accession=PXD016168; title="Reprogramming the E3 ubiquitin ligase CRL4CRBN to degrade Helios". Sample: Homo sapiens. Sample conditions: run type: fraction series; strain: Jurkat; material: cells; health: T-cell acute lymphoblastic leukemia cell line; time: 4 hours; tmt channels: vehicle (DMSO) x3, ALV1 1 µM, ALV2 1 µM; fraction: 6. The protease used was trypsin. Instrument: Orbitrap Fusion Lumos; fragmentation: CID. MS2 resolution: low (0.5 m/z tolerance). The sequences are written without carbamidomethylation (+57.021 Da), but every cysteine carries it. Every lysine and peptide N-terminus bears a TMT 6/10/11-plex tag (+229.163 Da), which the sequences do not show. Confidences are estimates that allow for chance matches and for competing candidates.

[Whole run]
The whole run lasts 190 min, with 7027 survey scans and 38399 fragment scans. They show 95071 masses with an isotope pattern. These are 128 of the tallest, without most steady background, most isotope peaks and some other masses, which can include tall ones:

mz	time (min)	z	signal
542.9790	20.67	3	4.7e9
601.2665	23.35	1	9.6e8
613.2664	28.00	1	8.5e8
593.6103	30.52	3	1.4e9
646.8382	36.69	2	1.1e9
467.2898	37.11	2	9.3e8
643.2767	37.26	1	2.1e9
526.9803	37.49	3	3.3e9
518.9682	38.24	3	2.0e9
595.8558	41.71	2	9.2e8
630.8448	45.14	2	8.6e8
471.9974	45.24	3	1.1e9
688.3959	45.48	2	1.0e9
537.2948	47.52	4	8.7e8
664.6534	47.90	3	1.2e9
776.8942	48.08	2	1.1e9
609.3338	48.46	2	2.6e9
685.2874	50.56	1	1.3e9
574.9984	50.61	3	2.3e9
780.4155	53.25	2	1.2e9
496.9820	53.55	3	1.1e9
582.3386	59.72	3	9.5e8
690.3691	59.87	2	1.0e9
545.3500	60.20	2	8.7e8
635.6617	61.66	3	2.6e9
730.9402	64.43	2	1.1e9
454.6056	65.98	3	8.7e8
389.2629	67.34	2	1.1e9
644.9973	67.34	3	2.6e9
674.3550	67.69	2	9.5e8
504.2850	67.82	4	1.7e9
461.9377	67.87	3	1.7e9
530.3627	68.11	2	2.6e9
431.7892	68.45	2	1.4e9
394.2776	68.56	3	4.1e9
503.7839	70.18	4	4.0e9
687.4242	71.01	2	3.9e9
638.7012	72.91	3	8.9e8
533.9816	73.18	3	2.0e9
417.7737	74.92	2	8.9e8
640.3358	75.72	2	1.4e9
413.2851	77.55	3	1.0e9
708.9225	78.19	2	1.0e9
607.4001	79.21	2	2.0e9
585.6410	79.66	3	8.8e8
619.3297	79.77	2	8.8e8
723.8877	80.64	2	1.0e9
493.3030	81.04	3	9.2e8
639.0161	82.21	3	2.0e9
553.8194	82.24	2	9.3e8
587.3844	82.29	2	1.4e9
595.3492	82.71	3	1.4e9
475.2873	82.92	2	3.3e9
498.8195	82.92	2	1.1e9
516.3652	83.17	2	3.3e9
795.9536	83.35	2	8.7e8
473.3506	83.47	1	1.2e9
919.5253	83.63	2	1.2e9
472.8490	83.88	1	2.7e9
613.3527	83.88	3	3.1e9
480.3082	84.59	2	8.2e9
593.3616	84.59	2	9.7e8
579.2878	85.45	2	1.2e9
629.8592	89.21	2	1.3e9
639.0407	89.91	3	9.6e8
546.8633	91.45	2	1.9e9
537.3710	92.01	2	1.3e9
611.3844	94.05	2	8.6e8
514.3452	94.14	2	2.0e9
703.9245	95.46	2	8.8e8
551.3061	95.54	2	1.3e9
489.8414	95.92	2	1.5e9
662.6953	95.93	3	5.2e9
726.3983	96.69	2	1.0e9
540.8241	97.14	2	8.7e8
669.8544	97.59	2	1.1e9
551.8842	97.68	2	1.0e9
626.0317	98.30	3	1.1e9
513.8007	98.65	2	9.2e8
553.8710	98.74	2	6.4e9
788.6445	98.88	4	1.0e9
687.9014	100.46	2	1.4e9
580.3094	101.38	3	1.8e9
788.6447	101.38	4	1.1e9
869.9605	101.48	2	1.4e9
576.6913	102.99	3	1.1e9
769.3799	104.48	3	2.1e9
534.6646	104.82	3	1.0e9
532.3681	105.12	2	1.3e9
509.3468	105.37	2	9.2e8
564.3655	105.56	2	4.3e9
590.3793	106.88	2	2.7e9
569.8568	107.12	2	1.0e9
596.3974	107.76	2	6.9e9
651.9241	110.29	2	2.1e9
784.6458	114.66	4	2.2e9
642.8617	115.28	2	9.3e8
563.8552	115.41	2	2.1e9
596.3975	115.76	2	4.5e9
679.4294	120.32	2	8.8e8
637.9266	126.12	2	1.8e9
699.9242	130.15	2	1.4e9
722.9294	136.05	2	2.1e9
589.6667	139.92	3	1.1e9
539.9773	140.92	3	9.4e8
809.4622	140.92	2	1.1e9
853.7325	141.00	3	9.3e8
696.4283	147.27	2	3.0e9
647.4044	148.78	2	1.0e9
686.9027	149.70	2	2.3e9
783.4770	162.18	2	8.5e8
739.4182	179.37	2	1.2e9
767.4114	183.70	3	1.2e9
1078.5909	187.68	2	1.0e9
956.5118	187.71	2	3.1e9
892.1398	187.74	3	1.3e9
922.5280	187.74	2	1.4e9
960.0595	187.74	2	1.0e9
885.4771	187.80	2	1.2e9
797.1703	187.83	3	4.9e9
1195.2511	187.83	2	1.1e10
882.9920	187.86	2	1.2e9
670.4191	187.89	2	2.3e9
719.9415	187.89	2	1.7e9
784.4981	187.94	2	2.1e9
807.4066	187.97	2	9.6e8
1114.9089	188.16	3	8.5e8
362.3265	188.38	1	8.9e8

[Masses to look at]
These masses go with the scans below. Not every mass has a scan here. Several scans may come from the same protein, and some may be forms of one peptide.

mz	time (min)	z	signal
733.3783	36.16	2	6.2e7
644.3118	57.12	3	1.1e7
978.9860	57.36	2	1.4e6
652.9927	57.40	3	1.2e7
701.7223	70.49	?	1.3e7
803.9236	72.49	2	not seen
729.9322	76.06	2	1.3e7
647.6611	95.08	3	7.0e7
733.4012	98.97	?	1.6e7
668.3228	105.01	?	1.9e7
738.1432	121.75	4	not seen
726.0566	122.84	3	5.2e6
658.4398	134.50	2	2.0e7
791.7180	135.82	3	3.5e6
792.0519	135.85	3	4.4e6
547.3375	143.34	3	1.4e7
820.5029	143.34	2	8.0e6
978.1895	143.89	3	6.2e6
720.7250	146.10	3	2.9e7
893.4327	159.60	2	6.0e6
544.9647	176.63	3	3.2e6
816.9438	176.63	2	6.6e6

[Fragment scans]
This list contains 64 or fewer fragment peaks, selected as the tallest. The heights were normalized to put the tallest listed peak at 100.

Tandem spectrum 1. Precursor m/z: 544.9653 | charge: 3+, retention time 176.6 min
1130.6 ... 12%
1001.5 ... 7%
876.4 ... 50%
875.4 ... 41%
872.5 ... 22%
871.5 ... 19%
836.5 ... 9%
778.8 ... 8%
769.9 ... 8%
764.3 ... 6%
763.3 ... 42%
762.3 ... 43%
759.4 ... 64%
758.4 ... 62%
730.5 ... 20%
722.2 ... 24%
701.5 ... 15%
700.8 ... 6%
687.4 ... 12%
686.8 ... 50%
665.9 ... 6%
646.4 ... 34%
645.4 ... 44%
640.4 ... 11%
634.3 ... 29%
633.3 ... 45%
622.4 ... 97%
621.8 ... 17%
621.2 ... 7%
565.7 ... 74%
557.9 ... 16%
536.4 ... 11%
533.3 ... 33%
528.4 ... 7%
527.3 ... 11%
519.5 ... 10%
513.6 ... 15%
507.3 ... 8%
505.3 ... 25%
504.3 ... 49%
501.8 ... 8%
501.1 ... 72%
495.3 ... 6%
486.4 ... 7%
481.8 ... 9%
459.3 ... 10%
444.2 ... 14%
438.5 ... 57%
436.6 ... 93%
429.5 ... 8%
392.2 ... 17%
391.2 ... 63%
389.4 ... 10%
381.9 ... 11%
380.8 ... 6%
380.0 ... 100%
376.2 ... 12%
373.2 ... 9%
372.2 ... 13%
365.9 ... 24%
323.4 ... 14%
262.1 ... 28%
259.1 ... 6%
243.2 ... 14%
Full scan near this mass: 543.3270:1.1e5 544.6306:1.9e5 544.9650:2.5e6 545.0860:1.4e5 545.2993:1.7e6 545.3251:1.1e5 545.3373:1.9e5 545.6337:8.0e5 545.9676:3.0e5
ID: TQWILEEIESR [0.99]
Source protein: Intron Large complex component GCFC2 (GCFC2, P16383)
Peak identities: 262.1 is y2 +SR | 391.2 is y3 +E | 504.3 is y4 +I | 633.3 is y5 +E | 762.3 is y6 +E | 381.9 is y6++ | 875.4 is y7 +L | 438.5 is y7++ | 459.3 is b2 +TQ | 645.4 is b3 +W | 323.4 is b3++ | 758.4 is b4 +I | 871.5 is b5 +L | 436.6 is b5++ | 501.1 is b6++ +E | 565.7 is b7++ +E | 621.8 is b8++ +I | 686.8 is b9++ +E | 392.2 is y3 iso1

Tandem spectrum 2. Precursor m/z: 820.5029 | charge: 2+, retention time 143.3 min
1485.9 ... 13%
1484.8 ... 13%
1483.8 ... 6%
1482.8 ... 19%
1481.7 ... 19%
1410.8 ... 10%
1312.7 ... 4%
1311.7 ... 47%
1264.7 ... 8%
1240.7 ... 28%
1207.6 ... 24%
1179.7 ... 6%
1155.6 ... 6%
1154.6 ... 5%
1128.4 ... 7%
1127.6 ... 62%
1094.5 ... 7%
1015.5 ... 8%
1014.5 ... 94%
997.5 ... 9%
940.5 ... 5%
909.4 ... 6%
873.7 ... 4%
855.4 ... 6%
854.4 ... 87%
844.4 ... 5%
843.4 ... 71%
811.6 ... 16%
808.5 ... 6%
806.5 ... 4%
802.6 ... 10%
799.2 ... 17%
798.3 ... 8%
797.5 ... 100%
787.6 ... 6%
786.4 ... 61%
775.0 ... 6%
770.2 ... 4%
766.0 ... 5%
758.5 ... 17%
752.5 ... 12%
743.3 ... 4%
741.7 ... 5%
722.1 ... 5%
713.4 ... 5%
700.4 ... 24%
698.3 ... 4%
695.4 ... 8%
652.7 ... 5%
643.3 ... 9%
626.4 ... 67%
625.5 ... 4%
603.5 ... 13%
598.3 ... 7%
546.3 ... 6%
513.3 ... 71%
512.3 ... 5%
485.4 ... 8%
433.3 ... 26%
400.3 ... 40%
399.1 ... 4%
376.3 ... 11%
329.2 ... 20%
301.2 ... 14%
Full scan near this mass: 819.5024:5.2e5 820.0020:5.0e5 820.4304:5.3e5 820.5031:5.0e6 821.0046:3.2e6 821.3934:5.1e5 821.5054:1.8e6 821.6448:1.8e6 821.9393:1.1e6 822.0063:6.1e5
ID: VALLCGPPGLGK [0.99]
Source protein: Chromosome transmission fidelity protein 18 homolog (CHTF18, Q8WVB6)
Peak identities: 376.3 is y1 +K | 433.3 is y2 +G | 546.3 is y3 +L | 603.5 is y4 +G | 700.4 is y5 +P | 797.5 is y6 +P | 399.1 is y6++ | 854.4 is y7 +G | 1014.5 is y8 +C | 1127.6 is y9 +L | 1240.7 is y10 +L | 1311.7 is y11 +A | 329.2 is b1 +V | 400.3 is b2 +A | 513.3 is b3 +L | 626.4 is b4 +L | 786.4 is b5 +C | 843.4 is b6 +G | 940.5 is b7 +P | 1094.5 is b9 +PG | 1207.6 is b10 +L | 1264.7 is b11 +G | 997.5 is y8-NH3 | 301.2 is a1 | 485.4 is a3 | 598.3 is a4 | 758.5 is a5 | 1179.7 is a10 | 811.6 is precursor-H2O++ | 787.6 is b5 iso1 | 798.3 is y6 iso1 | 844.4 is b6 iso1 | 855.4 is y7 iso1 | 1015.5 is y8 iso1 | 1128.4 is y9 iso1 | 1312.7 is y11 iso1

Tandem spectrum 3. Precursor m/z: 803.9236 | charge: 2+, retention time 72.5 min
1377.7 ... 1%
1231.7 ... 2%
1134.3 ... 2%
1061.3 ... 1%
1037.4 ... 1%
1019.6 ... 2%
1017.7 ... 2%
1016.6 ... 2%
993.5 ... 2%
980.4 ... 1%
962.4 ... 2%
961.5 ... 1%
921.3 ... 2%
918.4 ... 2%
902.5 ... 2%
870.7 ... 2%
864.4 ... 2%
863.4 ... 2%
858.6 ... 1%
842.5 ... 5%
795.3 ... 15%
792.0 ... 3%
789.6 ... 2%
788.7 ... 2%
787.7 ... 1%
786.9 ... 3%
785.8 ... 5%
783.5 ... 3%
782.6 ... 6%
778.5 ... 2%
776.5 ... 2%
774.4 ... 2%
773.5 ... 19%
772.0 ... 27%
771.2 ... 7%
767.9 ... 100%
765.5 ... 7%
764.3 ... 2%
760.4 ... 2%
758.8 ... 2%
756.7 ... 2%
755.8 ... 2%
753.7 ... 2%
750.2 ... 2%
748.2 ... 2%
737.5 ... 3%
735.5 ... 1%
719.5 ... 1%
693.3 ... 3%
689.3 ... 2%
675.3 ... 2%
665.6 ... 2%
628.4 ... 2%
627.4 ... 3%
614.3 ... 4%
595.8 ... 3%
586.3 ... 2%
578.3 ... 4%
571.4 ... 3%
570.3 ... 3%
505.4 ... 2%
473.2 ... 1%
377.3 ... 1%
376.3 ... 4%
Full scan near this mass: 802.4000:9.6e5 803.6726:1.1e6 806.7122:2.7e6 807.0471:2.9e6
ID: M(+15.99)PIEDSSPEK [0.90]
Source protein: Nuclear receptor corepressor 1 (NCOR1, O75376)
Peak identities: 376.3 is y1 +K | 776.5 is y5 | 795.3 is precursor-H2O++

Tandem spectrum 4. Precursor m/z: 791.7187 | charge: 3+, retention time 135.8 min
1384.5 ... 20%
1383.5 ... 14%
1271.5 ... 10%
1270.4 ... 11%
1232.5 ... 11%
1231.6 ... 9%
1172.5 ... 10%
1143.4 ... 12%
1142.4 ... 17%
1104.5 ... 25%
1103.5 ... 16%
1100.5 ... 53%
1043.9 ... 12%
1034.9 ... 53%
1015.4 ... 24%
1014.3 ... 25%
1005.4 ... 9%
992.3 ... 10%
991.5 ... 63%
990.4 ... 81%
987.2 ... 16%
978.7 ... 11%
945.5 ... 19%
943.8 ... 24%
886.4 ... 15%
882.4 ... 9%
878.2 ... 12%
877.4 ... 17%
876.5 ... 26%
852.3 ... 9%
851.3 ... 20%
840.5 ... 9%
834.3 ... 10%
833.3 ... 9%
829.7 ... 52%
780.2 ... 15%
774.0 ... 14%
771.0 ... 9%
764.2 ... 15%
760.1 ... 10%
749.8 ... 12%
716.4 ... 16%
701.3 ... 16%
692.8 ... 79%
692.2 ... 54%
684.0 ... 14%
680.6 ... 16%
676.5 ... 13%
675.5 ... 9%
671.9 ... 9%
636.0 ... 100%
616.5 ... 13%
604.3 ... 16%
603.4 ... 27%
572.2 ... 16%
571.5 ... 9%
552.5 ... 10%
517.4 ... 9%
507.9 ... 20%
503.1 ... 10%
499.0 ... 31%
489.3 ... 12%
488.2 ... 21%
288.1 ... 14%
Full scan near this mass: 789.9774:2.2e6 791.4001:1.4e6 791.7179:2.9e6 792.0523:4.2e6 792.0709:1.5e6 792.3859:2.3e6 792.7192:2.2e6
ID: EASSCSYQQINCLDSILR [0.99]
Source protein: Period circadian protein homolog 1 (PER1, O15534)
Peak identities: 288.1 is y2 +LR | 488.2 is y4 +SI | 603.4 is y5 +D | 716.4 is y6 +L | 876.5 is y7 +C | 990.4 is y8 +N | 1103.5 is y9 +I | 552.5 is y9++ | 1231.6 is y10 +Q | 616.5 is y10++ | 680.6 is y11++ +Q | 517.4 is b3 +EAS | 764.2 is b5 +SC | 851.3 is b6 +S | 1014.3 is b7 +Y | 1142.4 is b8 +Q | 1270.4 is b9 +Q | 636.0 is b9++ | 1383.5 is b10 +I | 692.8 is b10++ | 829.7 is b12++ +NC | 1100.5 is b17++ | 833.3 is b6-H2O | 852.3 is b6 iso1 | 877.4 is y7 iso1 | 991.5 is y8 iso1 | 1143.4 is b8 iso1 | 1271.5 is b9 iso1

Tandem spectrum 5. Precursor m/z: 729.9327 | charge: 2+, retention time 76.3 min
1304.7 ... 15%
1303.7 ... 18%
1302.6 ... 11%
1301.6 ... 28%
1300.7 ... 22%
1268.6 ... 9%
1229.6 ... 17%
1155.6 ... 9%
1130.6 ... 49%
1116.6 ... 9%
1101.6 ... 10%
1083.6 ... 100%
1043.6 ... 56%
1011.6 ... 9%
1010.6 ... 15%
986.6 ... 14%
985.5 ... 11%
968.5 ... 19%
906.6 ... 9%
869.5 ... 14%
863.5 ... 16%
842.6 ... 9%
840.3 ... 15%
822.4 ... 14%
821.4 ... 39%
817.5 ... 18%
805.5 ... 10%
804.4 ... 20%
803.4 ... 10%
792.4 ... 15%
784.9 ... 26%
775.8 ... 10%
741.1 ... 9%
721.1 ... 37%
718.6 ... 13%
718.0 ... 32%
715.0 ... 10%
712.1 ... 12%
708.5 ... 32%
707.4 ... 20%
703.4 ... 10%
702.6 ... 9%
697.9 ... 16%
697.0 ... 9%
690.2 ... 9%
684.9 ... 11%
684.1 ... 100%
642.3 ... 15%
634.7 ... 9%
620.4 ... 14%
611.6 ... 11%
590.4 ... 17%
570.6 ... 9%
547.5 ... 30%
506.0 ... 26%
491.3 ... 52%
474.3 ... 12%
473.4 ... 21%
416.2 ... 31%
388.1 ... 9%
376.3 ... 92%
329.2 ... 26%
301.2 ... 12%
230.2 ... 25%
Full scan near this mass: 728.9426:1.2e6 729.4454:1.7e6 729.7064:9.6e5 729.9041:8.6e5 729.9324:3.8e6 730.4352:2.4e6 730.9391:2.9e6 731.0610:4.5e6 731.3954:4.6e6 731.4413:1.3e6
ID: VSPENLVDK [0.99]
Source protein: Nuclear receptor corepressor 1 (NCOR1, O75376)
Peak identities: 376.3 is y1 +K | 491.3 is y2 +D | 590.4 is y3 +V | 703.4 is y4 +L | 817.5 is y5 +N | 1043.6 is y7 +PE | 1130.6 is y8 +S | 329.2 is b1 +V | 416.2 is b2 +S | 642.3 is b4 +PE | 869.5 is b6 +NL | 968.5 is b7 +V | 1083.6 is b8 +D | 301.2 is a1 | 721.1 is precursor-H2O++

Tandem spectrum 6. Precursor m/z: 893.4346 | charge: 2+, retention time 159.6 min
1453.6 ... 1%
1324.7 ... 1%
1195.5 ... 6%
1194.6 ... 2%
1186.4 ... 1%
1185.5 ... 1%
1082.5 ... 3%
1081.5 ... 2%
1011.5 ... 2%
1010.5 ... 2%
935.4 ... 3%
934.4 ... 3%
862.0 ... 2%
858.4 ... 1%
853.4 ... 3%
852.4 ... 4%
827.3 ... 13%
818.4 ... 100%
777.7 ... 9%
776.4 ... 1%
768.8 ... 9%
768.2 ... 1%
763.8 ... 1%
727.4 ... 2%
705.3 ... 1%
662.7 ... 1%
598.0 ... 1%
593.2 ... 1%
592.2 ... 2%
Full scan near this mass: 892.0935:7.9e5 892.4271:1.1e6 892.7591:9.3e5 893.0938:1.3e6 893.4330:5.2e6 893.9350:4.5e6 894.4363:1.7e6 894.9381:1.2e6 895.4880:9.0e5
ID: FSDSSVSAAIEETVD [0.90]
Source protein: Isoform 3 of Histone-lysine N-methyltransferase NSD3 (NSD3, Q9BZ95-3)
Peak identities: 592.2 is y5 | 934.4 is y9 | 852.4 is b6 | 1010.5 is b8 +SA | 1081.5 is b9 +A | 1194.6 is b10 +I

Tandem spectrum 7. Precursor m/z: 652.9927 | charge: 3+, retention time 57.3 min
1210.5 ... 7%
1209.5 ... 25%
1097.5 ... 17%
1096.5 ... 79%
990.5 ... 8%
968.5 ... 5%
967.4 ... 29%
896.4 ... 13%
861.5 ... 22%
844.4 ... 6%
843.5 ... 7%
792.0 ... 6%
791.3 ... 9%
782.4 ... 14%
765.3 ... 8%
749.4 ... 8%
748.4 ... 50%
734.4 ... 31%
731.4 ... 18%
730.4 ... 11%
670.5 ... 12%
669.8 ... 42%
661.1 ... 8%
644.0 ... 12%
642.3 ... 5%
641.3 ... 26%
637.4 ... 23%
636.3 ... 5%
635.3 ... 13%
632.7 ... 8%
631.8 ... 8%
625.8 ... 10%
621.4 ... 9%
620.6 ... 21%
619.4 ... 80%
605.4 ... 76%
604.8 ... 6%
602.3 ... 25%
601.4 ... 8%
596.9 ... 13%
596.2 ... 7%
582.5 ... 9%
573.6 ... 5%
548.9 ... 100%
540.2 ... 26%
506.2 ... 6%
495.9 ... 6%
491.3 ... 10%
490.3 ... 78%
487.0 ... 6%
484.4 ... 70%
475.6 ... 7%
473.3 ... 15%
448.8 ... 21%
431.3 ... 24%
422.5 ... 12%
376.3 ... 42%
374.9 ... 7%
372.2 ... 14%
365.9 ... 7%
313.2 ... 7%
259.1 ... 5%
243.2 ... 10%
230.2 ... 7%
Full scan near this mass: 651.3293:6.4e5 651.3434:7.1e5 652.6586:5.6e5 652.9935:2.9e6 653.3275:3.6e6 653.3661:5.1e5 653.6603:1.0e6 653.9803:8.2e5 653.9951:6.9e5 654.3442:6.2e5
ID: FEEM(+15.99)NAELEENK [0.99]
Source protein: E3 ubiquitin-protein ligase BRE1A (RNF20, Q5VTR2)
Peak identities: 376.3 is y1 +K | 490.3 is y2 +N | 619.4 is y3 +E | 748.4 is y4 +E | 374.9 is y4++ | 861.5 is y5 +L | 431.3 is y5++ | 990.5 is y6 +E | 495.9 is y6++ | 506.2 is b2 +FE | 635.3 is b3 +E | 782.4 is b4 +M(+15.99) | 896.4 is b5 +N | 448.8 is b5++ | 967.4 is b6 +A | 484.4 is b6++ | 1096.5 is b7 +E | 548.9 is b7++ | 1209.5 is b8 +L | 605.4 is b8++ | 669.8 is b9++ +E | 734.4 is b10++ +E | 473.3 is y2-NH3 | 601.4 is y3-H2O | 602.3 is y3-NH3 | 730.4 is y4-H2O | 731.4 is y4-NH3 | 843.5 is y5-H2O | 487.0 is y6-H2O++ | 791.3 is b11++ or y11++ | 491.3 is y2 iso1 | 620.6 is y3 iso1 | 636.3 is b3 iso1 | 749.4 is y4 iso1 | 968.5 is b6 iso1 | 1097.5 is b7 iso1 | 1210.5 is b8 iso1

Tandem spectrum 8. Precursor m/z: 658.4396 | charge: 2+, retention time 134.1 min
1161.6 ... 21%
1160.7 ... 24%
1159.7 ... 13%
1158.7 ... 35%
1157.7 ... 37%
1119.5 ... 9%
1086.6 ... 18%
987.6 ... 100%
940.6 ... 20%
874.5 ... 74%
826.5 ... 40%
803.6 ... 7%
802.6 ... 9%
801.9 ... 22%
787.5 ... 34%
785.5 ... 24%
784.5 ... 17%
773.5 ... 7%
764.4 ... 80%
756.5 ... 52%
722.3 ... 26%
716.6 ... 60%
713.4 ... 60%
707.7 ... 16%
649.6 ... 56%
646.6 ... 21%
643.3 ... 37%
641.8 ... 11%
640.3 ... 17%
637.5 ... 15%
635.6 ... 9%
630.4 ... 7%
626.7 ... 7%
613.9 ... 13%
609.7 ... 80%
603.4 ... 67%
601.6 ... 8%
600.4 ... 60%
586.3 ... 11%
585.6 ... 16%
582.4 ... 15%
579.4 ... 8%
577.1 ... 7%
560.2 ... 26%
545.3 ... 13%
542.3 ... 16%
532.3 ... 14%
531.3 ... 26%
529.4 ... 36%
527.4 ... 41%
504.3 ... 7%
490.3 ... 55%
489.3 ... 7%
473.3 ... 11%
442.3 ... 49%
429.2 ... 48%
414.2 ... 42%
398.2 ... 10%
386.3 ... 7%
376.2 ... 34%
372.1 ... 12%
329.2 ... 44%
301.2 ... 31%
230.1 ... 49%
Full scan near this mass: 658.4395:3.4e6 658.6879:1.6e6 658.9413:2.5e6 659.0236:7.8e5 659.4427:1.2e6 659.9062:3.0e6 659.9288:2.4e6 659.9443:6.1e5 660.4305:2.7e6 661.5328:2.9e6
ID: VLSAIINK [0.99]
Source protein: Intron Large complex component GCFC2 (GCFC2, P16383)
Peak identities: 376.2 is y1 +K | 490.3 is y2 +N | 603.4 is y3 +I | 716.6 is y4 +I | 787.5 is y5 +A | 874.5 is y6 +S | 987.6 is y7 +L | 329.2 is b1 +V | 442.3 is b2 +L | 529.4 is b3 +S | 600.4 is b4 +A | 713.4 is b5 +I | 826.5 is b6 +I | 940.6 is b7 +N | 473.3 is y2-NH3 | 582.4 is b4-H2O | 301.2 is a1 | 414.2 is a2 | 649.6 is precursor-H2O++ | 601.6 is b4 iso1

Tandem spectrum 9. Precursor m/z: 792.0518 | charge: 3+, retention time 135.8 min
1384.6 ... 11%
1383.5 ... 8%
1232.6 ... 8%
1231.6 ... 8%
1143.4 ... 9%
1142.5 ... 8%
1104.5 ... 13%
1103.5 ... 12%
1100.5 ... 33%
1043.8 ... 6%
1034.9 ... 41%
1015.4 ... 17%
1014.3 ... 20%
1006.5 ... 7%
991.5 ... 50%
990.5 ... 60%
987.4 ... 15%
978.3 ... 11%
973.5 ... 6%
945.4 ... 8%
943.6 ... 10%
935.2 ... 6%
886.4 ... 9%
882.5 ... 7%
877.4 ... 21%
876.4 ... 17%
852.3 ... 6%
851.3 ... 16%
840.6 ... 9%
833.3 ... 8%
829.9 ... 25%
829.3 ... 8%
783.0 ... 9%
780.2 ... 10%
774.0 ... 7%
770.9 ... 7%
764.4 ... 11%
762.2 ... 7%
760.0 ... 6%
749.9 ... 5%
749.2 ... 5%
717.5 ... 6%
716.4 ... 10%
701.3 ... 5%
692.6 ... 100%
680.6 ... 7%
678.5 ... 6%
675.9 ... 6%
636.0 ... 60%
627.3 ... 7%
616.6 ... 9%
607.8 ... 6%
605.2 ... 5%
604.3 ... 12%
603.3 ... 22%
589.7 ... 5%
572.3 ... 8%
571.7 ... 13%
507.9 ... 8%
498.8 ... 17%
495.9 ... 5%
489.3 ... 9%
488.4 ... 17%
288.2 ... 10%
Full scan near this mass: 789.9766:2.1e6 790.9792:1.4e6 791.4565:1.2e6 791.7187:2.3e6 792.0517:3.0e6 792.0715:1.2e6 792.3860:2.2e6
ID: EASSCSYQQINCLDSILR at M+1 [0.80]; else EASSCSYQQIN(+0.98)CLDSILR [0.10]
The extra dalton could be deamidation or an isotope peak.
Source protein: Period circadian protein homolog 1 (PER1, O15534)
Peak identities for the leading candidate: 288.2 is y2 +LR | 488.4 is y4 +SI | 603.3 is y5 +D | 716.4 is y6 +L | 876.4 is y7 +C | 990.5 is y8 +N | 495.9 is y8++ | 1103.5 is y9 +I | 1231.6 is y10 +Q | 616.6 is y10++ | 680.6 is y11++ +Q | 764.4 is b5 | 851.3 is b6 +S | 1014.3 is b7 +Y | 507.9 is b7++ | 1142.5 is b8 +Q | 636.0 is b9++ +Q | 1383.5 is b10 +I | 692.6 is b10++ | 829.3 is b12++ +NC | 886.4 is b13++ +L | 943.6 is b14++ +D | 987.4 is b15++ +S | 1043.8 is b16++ +I | 973.5 is y8-NH3 | 833.3 is b6-H2O | 1034.9 is b16-H2O++ | 717.5 is y6 iso1 | 852.3 is b6 iso1

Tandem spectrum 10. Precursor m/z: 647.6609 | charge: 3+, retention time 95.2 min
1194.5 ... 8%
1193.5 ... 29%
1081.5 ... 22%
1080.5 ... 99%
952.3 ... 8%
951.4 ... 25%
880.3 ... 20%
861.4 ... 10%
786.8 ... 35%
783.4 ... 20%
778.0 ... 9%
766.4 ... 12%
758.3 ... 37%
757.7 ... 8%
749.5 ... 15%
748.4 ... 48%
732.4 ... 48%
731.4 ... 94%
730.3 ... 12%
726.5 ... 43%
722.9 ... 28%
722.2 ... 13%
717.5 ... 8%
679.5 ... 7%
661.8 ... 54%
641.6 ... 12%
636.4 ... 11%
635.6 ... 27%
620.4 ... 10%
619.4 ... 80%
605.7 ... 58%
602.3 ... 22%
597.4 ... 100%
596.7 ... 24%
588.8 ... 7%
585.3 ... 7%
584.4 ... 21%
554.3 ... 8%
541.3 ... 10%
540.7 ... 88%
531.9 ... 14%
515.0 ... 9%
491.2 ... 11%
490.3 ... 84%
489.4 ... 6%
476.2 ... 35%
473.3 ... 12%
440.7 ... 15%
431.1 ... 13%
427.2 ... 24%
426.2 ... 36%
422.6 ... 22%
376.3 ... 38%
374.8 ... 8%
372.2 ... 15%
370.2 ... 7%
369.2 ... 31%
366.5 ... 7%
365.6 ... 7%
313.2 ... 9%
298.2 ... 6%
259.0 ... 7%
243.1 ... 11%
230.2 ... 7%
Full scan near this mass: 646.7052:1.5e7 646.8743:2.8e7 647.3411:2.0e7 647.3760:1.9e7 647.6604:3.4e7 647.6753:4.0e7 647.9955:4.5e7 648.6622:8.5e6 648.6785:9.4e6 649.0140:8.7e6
Compared with scan 7, this peptide measures about 16.00 Da lighter. The peaks in common include scan 7's y1, y2, y3, y4 and y5. Moved by the same mass, divided by the ion's charge: that scan's b4 to 766.4, b5 to 880.3, b5++ to 440.7, b6 to 951.4, b6++ to 476.2.
ID: FEEMNAELEENK [0.99]
Source protein: E3 ubiquitin-protein ligase BRE1A (RNF20, Q5VTR2)
Peak identities: 376.3 is y1 +K | 490.3 is y2 +N | 619.4 is y3 +E | 748.4 is y4 +E | 861.4 is y5 +L | 766.4 is b4 | 880.3 is b5 +N | 440.7 is b5++ | 951.4 is b6 +A | 476.2 is b6++ | 1080.5 is b7 +E | 540.7 is b7++ | 1193.5 is b8 +L | 597.4 is b8++ | 661.8 is b9++ +E | 726.5 is b10++ +E | 473.3 is y2-NH3 | 602.3 is y3-NH3 | 730.3 is y4-H2O | 717.5 is b10-H2O++ | 641.6 is precursor-H2O+++ | 491.2 is y2 iso1 | 620.4 is y3 iso1 | 749.5 is y4 iso1 | 952.3 is b6 iso1 | 1081.5 is b7 iso1 | 1194.5 is b8 iso1

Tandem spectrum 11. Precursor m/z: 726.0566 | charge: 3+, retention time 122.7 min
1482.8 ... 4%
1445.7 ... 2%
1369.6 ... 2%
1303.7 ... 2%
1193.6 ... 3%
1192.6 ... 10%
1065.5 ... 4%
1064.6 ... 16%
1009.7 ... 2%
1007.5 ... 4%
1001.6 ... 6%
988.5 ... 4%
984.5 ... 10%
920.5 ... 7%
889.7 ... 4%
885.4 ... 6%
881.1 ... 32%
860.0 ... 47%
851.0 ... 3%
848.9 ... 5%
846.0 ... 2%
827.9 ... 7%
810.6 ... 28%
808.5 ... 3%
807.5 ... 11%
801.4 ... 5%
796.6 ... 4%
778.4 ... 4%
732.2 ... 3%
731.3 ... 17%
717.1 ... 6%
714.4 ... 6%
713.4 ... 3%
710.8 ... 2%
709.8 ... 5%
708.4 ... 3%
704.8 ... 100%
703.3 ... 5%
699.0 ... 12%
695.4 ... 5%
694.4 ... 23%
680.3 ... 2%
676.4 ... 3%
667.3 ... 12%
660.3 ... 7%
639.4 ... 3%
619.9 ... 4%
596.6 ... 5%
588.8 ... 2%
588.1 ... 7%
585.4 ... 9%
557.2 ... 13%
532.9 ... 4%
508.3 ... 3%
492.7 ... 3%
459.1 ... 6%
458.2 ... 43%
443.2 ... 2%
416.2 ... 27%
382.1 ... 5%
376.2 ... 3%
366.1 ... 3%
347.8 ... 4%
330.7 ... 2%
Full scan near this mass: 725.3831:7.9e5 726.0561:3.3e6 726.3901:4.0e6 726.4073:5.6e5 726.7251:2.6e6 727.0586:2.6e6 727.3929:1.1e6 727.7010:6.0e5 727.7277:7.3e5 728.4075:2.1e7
ID: ADPM(+15.99)APGVQGSLLHVPWR [0.99]
Source protein: Chromosome transmission fidelity protein 18 homolog (CHTF18, Q8WVB6)
Peak identities: 458.2 is y3 +PWR | 557.2 is y4 +V | 694.4 is y5 +H | 347.8 is y5++ | 807.5 is y6 +L | 920.5 is y7 +L | 1007.5 is y8 +S | 1064.6 is y9 +G | 532.9 is y9++ | 1192.6 is y10 +Q | 1445.7 is y13 +PGV | 881.1 is y16++ +PM(+15.99)A | 416.2 is b2 +AD | 660.3 is b4 +PM(+15.99) | 731.3 is b5 +A | 885.4 is b7 +PG | 984.5 is b8 +V | 585.4 is b10++ +QG | 1369.6 is b12 +SL | 1482.8 is b13 +L | 810.6 is b14++ +H | 860.0 is b15++ +V | 1001.6 is b17++ +PW | 801.4 is b14-H2O++ | 703.3 is a5 | 459.1 is y3 iso1 | 695.4 is y5 iso1 | 732.2 is b5 iso1 | 808.5 is y6 iso1 | 1065.5 is y9 iso1 | 1193.6 is y10 iso1

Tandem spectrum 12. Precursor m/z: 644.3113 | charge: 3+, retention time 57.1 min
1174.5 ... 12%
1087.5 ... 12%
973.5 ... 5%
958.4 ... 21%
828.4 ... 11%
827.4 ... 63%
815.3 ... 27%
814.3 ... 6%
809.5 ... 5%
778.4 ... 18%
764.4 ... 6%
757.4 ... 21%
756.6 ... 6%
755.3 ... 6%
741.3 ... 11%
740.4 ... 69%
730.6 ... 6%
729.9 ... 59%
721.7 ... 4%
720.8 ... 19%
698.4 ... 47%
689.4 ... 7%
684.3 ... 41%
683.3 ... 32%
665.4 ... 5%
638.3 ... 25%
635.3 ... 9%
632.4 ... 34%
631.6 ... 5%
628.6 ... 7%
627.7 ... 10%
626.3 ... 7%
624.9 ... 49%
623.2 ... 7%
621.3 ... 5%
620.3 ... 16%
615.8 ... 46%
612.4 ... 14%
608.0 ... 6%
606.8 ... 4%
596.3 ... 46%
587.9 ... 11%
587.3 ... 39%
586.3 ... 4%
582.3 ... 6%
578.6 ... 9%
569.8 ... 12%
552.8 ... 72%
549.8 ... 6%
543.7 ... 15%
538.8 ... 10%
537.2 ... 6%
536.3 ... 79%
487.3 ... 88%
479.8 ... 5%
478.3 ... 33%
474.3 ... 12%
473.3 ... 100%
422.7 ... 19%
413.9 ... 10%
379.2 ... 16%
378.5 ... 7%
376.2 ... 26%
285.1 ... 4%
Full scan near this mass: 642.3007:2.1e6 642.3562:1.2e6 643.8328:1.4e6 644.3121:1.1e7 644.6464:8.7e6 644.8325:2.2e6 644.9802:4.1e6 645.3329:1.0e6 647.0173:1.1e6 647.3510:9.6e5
ID: QDFHSEMSGFCK [0.99]
Source protein: RNA-binding protein 48 (RBM48, Q5RL73)
Peak identities: 376.2 is y1 +K | 536.3 is y2 +C | 683.3 is y3 +F | 740.4 is y4 +G | 827.4 is y5 +S | 958.4 is y6 +M | 479.8 is y6++ | 1087.5 is y7 +E | 1174.5 is y8 +S | 587.9 is y8++ | 729.9 is y10++ +FH | 473.3 is b2 +QD | 620.3 is b3 +F | 757.4 is b4 +H | 379.2 is b4++ | 422.7 is b5++ +S | 973.5 is b6 +E | 487.3 is b6++ | 552.8 is b7++ +M | 596.3 is b8++ +S | 624.9 is b9++ +G | 698.4 is b10++ +F | 665.4 is y3-H2O | 809.5 is y5-H2O | 720.8 is y10-H2O++ | 478.3 is b6-H2O++ | 543.7 is b7-H2O++ | 615.8 is b9-H2O++ | 689.4 is b10-H2O++ | 778.4 is b11++ or y11-H2O++ | 638.3 is precursor-H2O+++ | 474.3 is b2 iso1 | 537.2 is y2 iso1 | 621.3 is b3 iso1 | 741.3 is y4 iso1 | 828.4 is y5 iso1

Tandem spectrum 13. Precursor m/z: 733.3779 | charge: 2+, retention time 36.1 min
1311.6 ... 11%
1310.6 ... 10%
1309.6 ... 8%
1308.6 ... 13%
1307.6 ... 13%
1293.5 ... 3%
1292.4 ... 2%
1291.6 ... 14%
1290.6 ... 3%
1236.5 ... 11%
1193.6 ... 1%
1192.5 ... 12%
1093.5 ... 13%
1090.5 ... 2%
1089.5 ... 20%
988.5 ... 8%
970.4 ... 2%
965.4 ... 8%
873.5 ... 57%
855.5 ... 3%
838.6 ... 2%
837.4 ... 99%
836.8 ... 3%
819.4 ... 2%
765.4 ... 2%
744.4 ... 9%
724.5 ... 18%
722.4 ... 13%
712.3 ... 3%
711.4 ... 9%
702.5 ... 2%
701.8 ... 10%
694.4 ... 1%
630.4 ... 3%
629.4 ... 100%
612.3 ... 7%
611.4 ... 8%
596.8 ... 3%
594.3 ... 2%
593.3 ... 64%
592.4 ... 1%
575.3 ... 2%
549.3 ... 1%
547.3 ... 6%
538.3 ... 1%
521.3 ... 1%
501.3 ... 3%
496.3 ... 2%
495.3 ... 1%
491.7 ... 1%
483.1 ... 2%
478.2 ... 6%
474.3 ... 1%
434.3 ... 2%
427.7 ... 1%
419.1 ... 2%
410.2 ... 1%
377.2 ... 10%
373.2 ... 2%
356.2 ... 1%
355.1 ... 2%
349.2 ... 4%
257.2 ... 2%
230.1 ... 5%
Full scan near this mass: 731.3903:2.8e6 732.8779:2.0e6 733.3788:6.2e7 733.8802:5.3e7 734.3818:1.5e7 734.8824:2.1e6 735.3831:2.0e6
ID: FTDEDQQVVR [0.99]
Source protein: GTPase IMAP family member 6 (GIMAP6, Q6P9H5)
Peak identities: 373.2 is y3 +VVR | 501.3 is y4 +Q | 629.4 is y5 +Q | 744.4 is y6 +D | 873.5 is y7 +E | 988.5 is y8 +D | 1089.5 is y9 +T | 377.2 is b1 +F | 478.2 is b2 +T | 593.3 is b3 +D | 722.4 is b4 +E | 837.4 is b5 +D | 965.4 is b6 +Q | 1093.5 is b7 +Q | 1192.5 is b8 +V | 1291.6 is b9 +V | 611.4 is y5-H2O | 855.5 is y7-H2O | 575.3 is b3-H2O | 349.2 is a1 | 724.5 is precursor-H2O++ | 594.3 is b3 iso1 | 630.4 is y5 iso1 | 838.6 is b5 iso1 | 1090.5 is y9 iso1 | 1193.6 is b8 iso1 | 1292.4 is b9 iso1

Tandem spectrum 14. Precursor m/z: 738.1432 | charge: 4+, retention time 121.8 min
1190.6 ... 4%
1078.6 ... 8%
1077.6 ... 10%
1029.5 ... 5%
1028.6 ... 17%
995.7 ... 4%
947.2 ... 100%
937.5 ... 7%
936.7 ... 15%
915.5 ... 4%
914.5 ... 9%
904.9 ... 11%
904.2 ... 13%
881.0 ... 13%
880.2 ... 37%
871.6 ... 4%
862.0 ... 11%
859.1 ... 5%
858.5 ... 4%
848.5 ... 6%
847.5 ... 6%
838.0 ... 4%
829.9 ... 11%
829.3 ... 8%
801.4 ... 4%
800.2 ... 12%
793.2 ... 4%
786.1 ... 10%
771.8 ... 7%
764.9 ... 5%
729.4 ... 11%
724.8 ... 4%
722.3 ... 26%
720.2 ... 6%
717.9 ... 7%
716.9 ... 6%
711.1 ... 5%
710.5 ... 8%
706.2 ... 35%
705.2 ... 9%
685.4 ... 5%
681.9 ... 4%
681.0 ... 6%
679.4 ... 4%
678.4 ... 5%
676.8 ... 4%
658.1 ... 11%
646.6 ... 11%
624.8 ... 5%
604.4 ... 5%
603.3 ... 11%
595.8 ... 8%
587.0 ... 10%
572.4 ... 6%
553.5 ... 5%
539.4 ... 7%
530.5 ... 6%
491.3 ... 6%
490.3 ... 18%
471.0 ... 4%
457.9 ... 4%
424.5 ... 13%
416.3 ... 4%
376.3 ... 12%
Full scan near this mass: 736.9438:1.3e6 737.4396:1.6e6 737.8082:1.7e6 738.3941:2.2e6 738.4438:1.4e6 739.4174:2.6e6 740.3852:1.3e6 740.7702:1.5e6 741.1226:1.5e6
ID: QTILNDYITSQQM(+15.99)QVNLRPDVAR at M+1 [0.98]
Source protein: Nuclear receptor corepressor 1 (NCOR1, O75376)
Peak identities: 658.1 is y11++ | 722.3 is y12++ +Q | 786.1 is y13++ +Q | 829.9 is y14++ +S | 880.2 is y15++ +T | 936.7 is y16++ +I | 572.4 is b3 +QTI | 685.4 is b4 +L | 914.5 is b6 +ND | 1077.6 is b7 +Y | 1190.6 is b8 +I | 646.6 is b9++ +T | 587.0 is y15+++ or b8-H2O++ | 915.5 is b6 iso1 | 1078.6 is b7 iso1

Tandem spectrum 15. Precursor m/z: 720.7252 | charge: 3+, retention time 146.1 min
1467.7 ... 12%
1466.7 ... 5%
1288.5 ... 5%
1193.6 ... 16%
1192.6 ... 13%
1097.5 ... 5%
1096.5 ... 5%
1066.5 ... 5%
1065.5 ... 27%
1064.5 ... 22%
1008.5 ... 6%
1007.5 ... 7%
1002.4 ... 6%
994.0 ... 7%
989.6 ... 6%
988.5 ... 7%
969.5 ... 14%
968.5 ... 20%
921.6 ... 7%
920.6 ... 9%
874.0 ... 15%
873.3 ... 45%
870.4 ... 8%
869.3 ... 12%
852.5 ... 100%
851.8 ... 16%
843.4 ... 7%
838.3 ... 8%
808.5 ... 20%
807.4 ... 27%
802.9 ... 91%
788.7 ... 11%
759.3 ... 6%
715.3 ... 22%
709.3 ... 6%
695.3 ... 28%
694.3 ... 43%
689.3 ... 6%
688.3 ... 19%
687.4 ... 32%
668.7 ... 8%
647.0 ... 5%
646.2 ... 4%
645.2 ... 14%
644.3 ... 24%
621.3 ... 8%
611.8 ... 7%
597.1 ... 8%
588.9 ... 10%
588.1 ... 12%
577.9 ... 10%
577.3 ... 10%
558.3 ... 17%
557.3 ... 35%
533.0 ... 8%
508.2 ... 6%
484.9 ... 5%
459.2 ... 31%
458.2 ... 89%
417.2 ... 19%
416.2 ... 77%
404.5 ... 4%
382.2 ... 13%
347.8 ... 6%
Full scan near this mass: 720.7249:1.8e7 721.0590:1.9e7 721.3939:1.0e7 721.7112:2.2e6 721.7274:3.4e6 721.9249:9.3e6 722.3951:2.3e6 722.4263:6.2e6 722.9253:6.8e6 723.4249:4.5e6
Relative to scan 11, the neutral mass is about 15.99 Da lighter. The peaks in common include scan 11's y5, y5++, y6, y7, y8, y9, y9++ and y10. Shifted by that mass, divided by the ion's charge: scan 11's b4 to 644.3, b5 to 715.3, b7 to 869.3, b8 to 968.5, b10++ to 577.3.
ID: ADPMAPGVQGSLLHVPWR [0.99]
Source protein: Chromosome transmission fidelity protein 18 homolog (CHTF18, Q8WVB6)
Peak identities: 458.2 is y3 +PWR | 557.3 is y4 +V | 694.3 is y5 +H | 347.8 is y5++ | 807.4 is y6 +L | 920.6 is y7 +L | 1007.5 is y8 +S | 1064.5 is y9 +G | 533.0 is y9++ | 1192.6 is y10 +Q | 597.1 is y10++ | 759.3 is y14++ | 873.3 is y16++ +PM | 416.2 is b2 +AD | 644.3 is b4 +PM | 715.3 is b5 +A | 869.3 is b7 +PG | 968.5 is b8 +V | 1096.5 is b9 +Q | 577.3 is b10++ +G | 1466.7 is b13 +SLL | 802.9 is b14++ +H | 851.8 is b15++ +V | 994.0 is b17++ +PW | 611.8 is b11-H2O++ | 687.4 is a5 | 417.2 is b2 iso1 | 459.2 is y3 iso1 | 558.3 is y4 iso1 | 870.4 is b7 iso1 | 969.5 is b8 iso1

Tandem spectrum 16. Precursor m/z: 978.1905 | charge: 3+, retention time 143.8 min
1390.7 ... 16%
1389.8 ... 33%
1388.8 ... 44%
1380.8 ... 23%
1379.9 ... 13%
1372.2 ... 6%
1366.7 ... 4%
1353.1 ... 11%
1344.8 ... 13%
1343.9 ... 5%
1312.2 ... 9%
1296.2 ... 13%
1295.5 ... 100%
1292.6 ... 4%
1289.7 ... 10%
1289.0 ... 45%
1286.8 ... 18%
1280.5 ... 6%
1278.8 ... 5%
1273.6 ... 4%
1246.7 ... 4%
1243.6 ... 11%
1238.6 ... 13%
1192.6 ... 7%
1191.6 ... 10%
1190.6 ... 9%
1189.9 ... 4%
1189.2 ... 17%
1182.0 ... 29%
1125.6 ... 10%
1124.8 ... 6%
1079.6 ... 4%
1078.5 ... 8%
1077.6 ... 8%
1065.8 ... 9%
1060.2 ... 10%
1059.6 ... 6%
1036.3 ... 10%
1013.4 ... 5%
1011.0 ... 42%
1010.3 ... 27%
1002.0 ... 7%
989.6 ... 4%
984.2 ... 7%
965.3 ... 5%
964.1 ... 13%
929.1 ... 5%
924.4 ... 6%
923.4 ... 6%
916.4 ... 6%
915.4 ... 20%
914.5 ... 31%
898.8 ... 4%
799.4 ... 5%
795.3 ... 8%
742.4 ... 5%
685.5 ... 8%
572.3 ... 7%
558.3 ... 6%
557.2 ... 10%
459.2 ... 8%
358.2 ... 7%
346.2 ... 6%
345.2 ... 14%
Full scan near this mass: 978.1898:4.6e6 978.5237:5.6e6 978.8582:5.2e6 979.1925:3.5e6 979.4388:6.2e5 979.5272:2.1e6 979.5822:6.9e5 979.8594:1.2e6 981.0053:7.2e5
ID: QTILNDYITSQQMQVNLRPDVAR [0.99]
Source protein: Nuclear receptor corepressor 1 (NCOR1, O75376)
Peak identities: 345.2 is y3 +VAR | 557.2 is y5 +PD | 1010.3 is y17++ | 1124.8 is y19++ +ND | 358.2 is b1 +Q | 459.2 is b2 +T | 572.3 is b3 +I | 685.5 is b4 +L | 799.4 is b5 +N | 914.5 is b6 +D | 1077.6 is b7 +Y | 1190.6 is b8 +I | 1379.9 is b22++ | 923.4 is y8-NH3 | 1059.6 is b7-H2O | 1273.6 is b9-H2O | 915.4 is b6 iso1

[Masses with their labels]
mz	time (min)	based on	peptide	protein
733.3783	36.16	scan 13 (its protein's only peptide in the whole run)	FTDEDQQVVR	GIMAP6 (rests on one peptide)
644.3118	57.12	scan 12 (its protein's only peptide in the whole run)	QDFHSEMSGFCK	RBM48 (rests on one peptide)
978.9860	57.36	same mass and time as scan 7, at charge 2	FEEM(+15.99)NAELEENK	RNF20
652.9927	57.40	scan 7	FEEM(+15.99)NAELEENK	RNF20
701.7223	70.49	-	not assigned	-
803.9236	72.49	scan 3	M(+15.99)PIEDSSPEK	NCOR1
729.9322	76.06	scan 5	VSPENLVDK	NCOR1
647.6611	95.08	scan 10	FEEMNAELEENK	RNF20
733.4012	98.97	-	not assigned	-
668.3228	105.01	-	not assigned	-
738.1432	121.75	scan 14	QTILNDYITSQQM(+15.99)QVNLRPDVAR at M+1	NCOR1
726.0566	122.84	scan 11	ADPM(+15.99)APGVQGSLLHVPWR	CHTF18
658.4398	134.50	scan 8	VLSAIINK	GCFC2
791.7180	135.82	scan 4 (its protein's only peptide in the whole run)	EASSCSYQQINCLDSILR	PER1 (rests on one peptide)
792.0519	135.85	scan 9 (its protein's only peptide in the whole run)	EASSCSYQQINCLDSILR at M+1 (uncertain)	PER1 (rests on one peptide)
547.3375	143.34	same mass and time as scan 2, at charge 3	VALLCGPPGLGK	CHTF18
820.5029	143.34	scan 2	VALLCGPPGLGK	CHTF18
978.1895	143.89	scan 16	QTILNDYITSQQMQVNLRPDVAR	NCOR1
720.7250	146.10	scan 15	ADPMAPGVQGSLLHVPWR	CHTF18
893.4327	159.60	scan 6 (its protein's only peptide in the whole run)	FSDSSVSAAIEETVD	NSD3 (rests on one peptide)
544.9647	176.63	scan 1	TQWILEEIESR	GCFC2
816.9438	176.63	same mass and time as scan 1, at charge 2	TQWILEEIESR	GCFC2

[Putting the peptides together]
- Scans 1 and 8: 2 peptides of Intron Large complex component GCFC2 (GCFC2, P16383). These scans cover residues 398-408 and 549-556 of its 781 residues.
- Scans 2, 11 and 15: 2 peptides of Chromosome transmission fidelity protein 18 homolog (CHTF18, Q8WVB6). These scans cover residues 194-211 and 369-380 of its 975 residues.
- Scans 3, 5, 14 and 16: 3 peptides of Nuclear receptor corepressor 1 (NCOR1, O75376). These scans cover residues 1190-1199, 1611-1633 and 2119-2127 of its 2440 residues.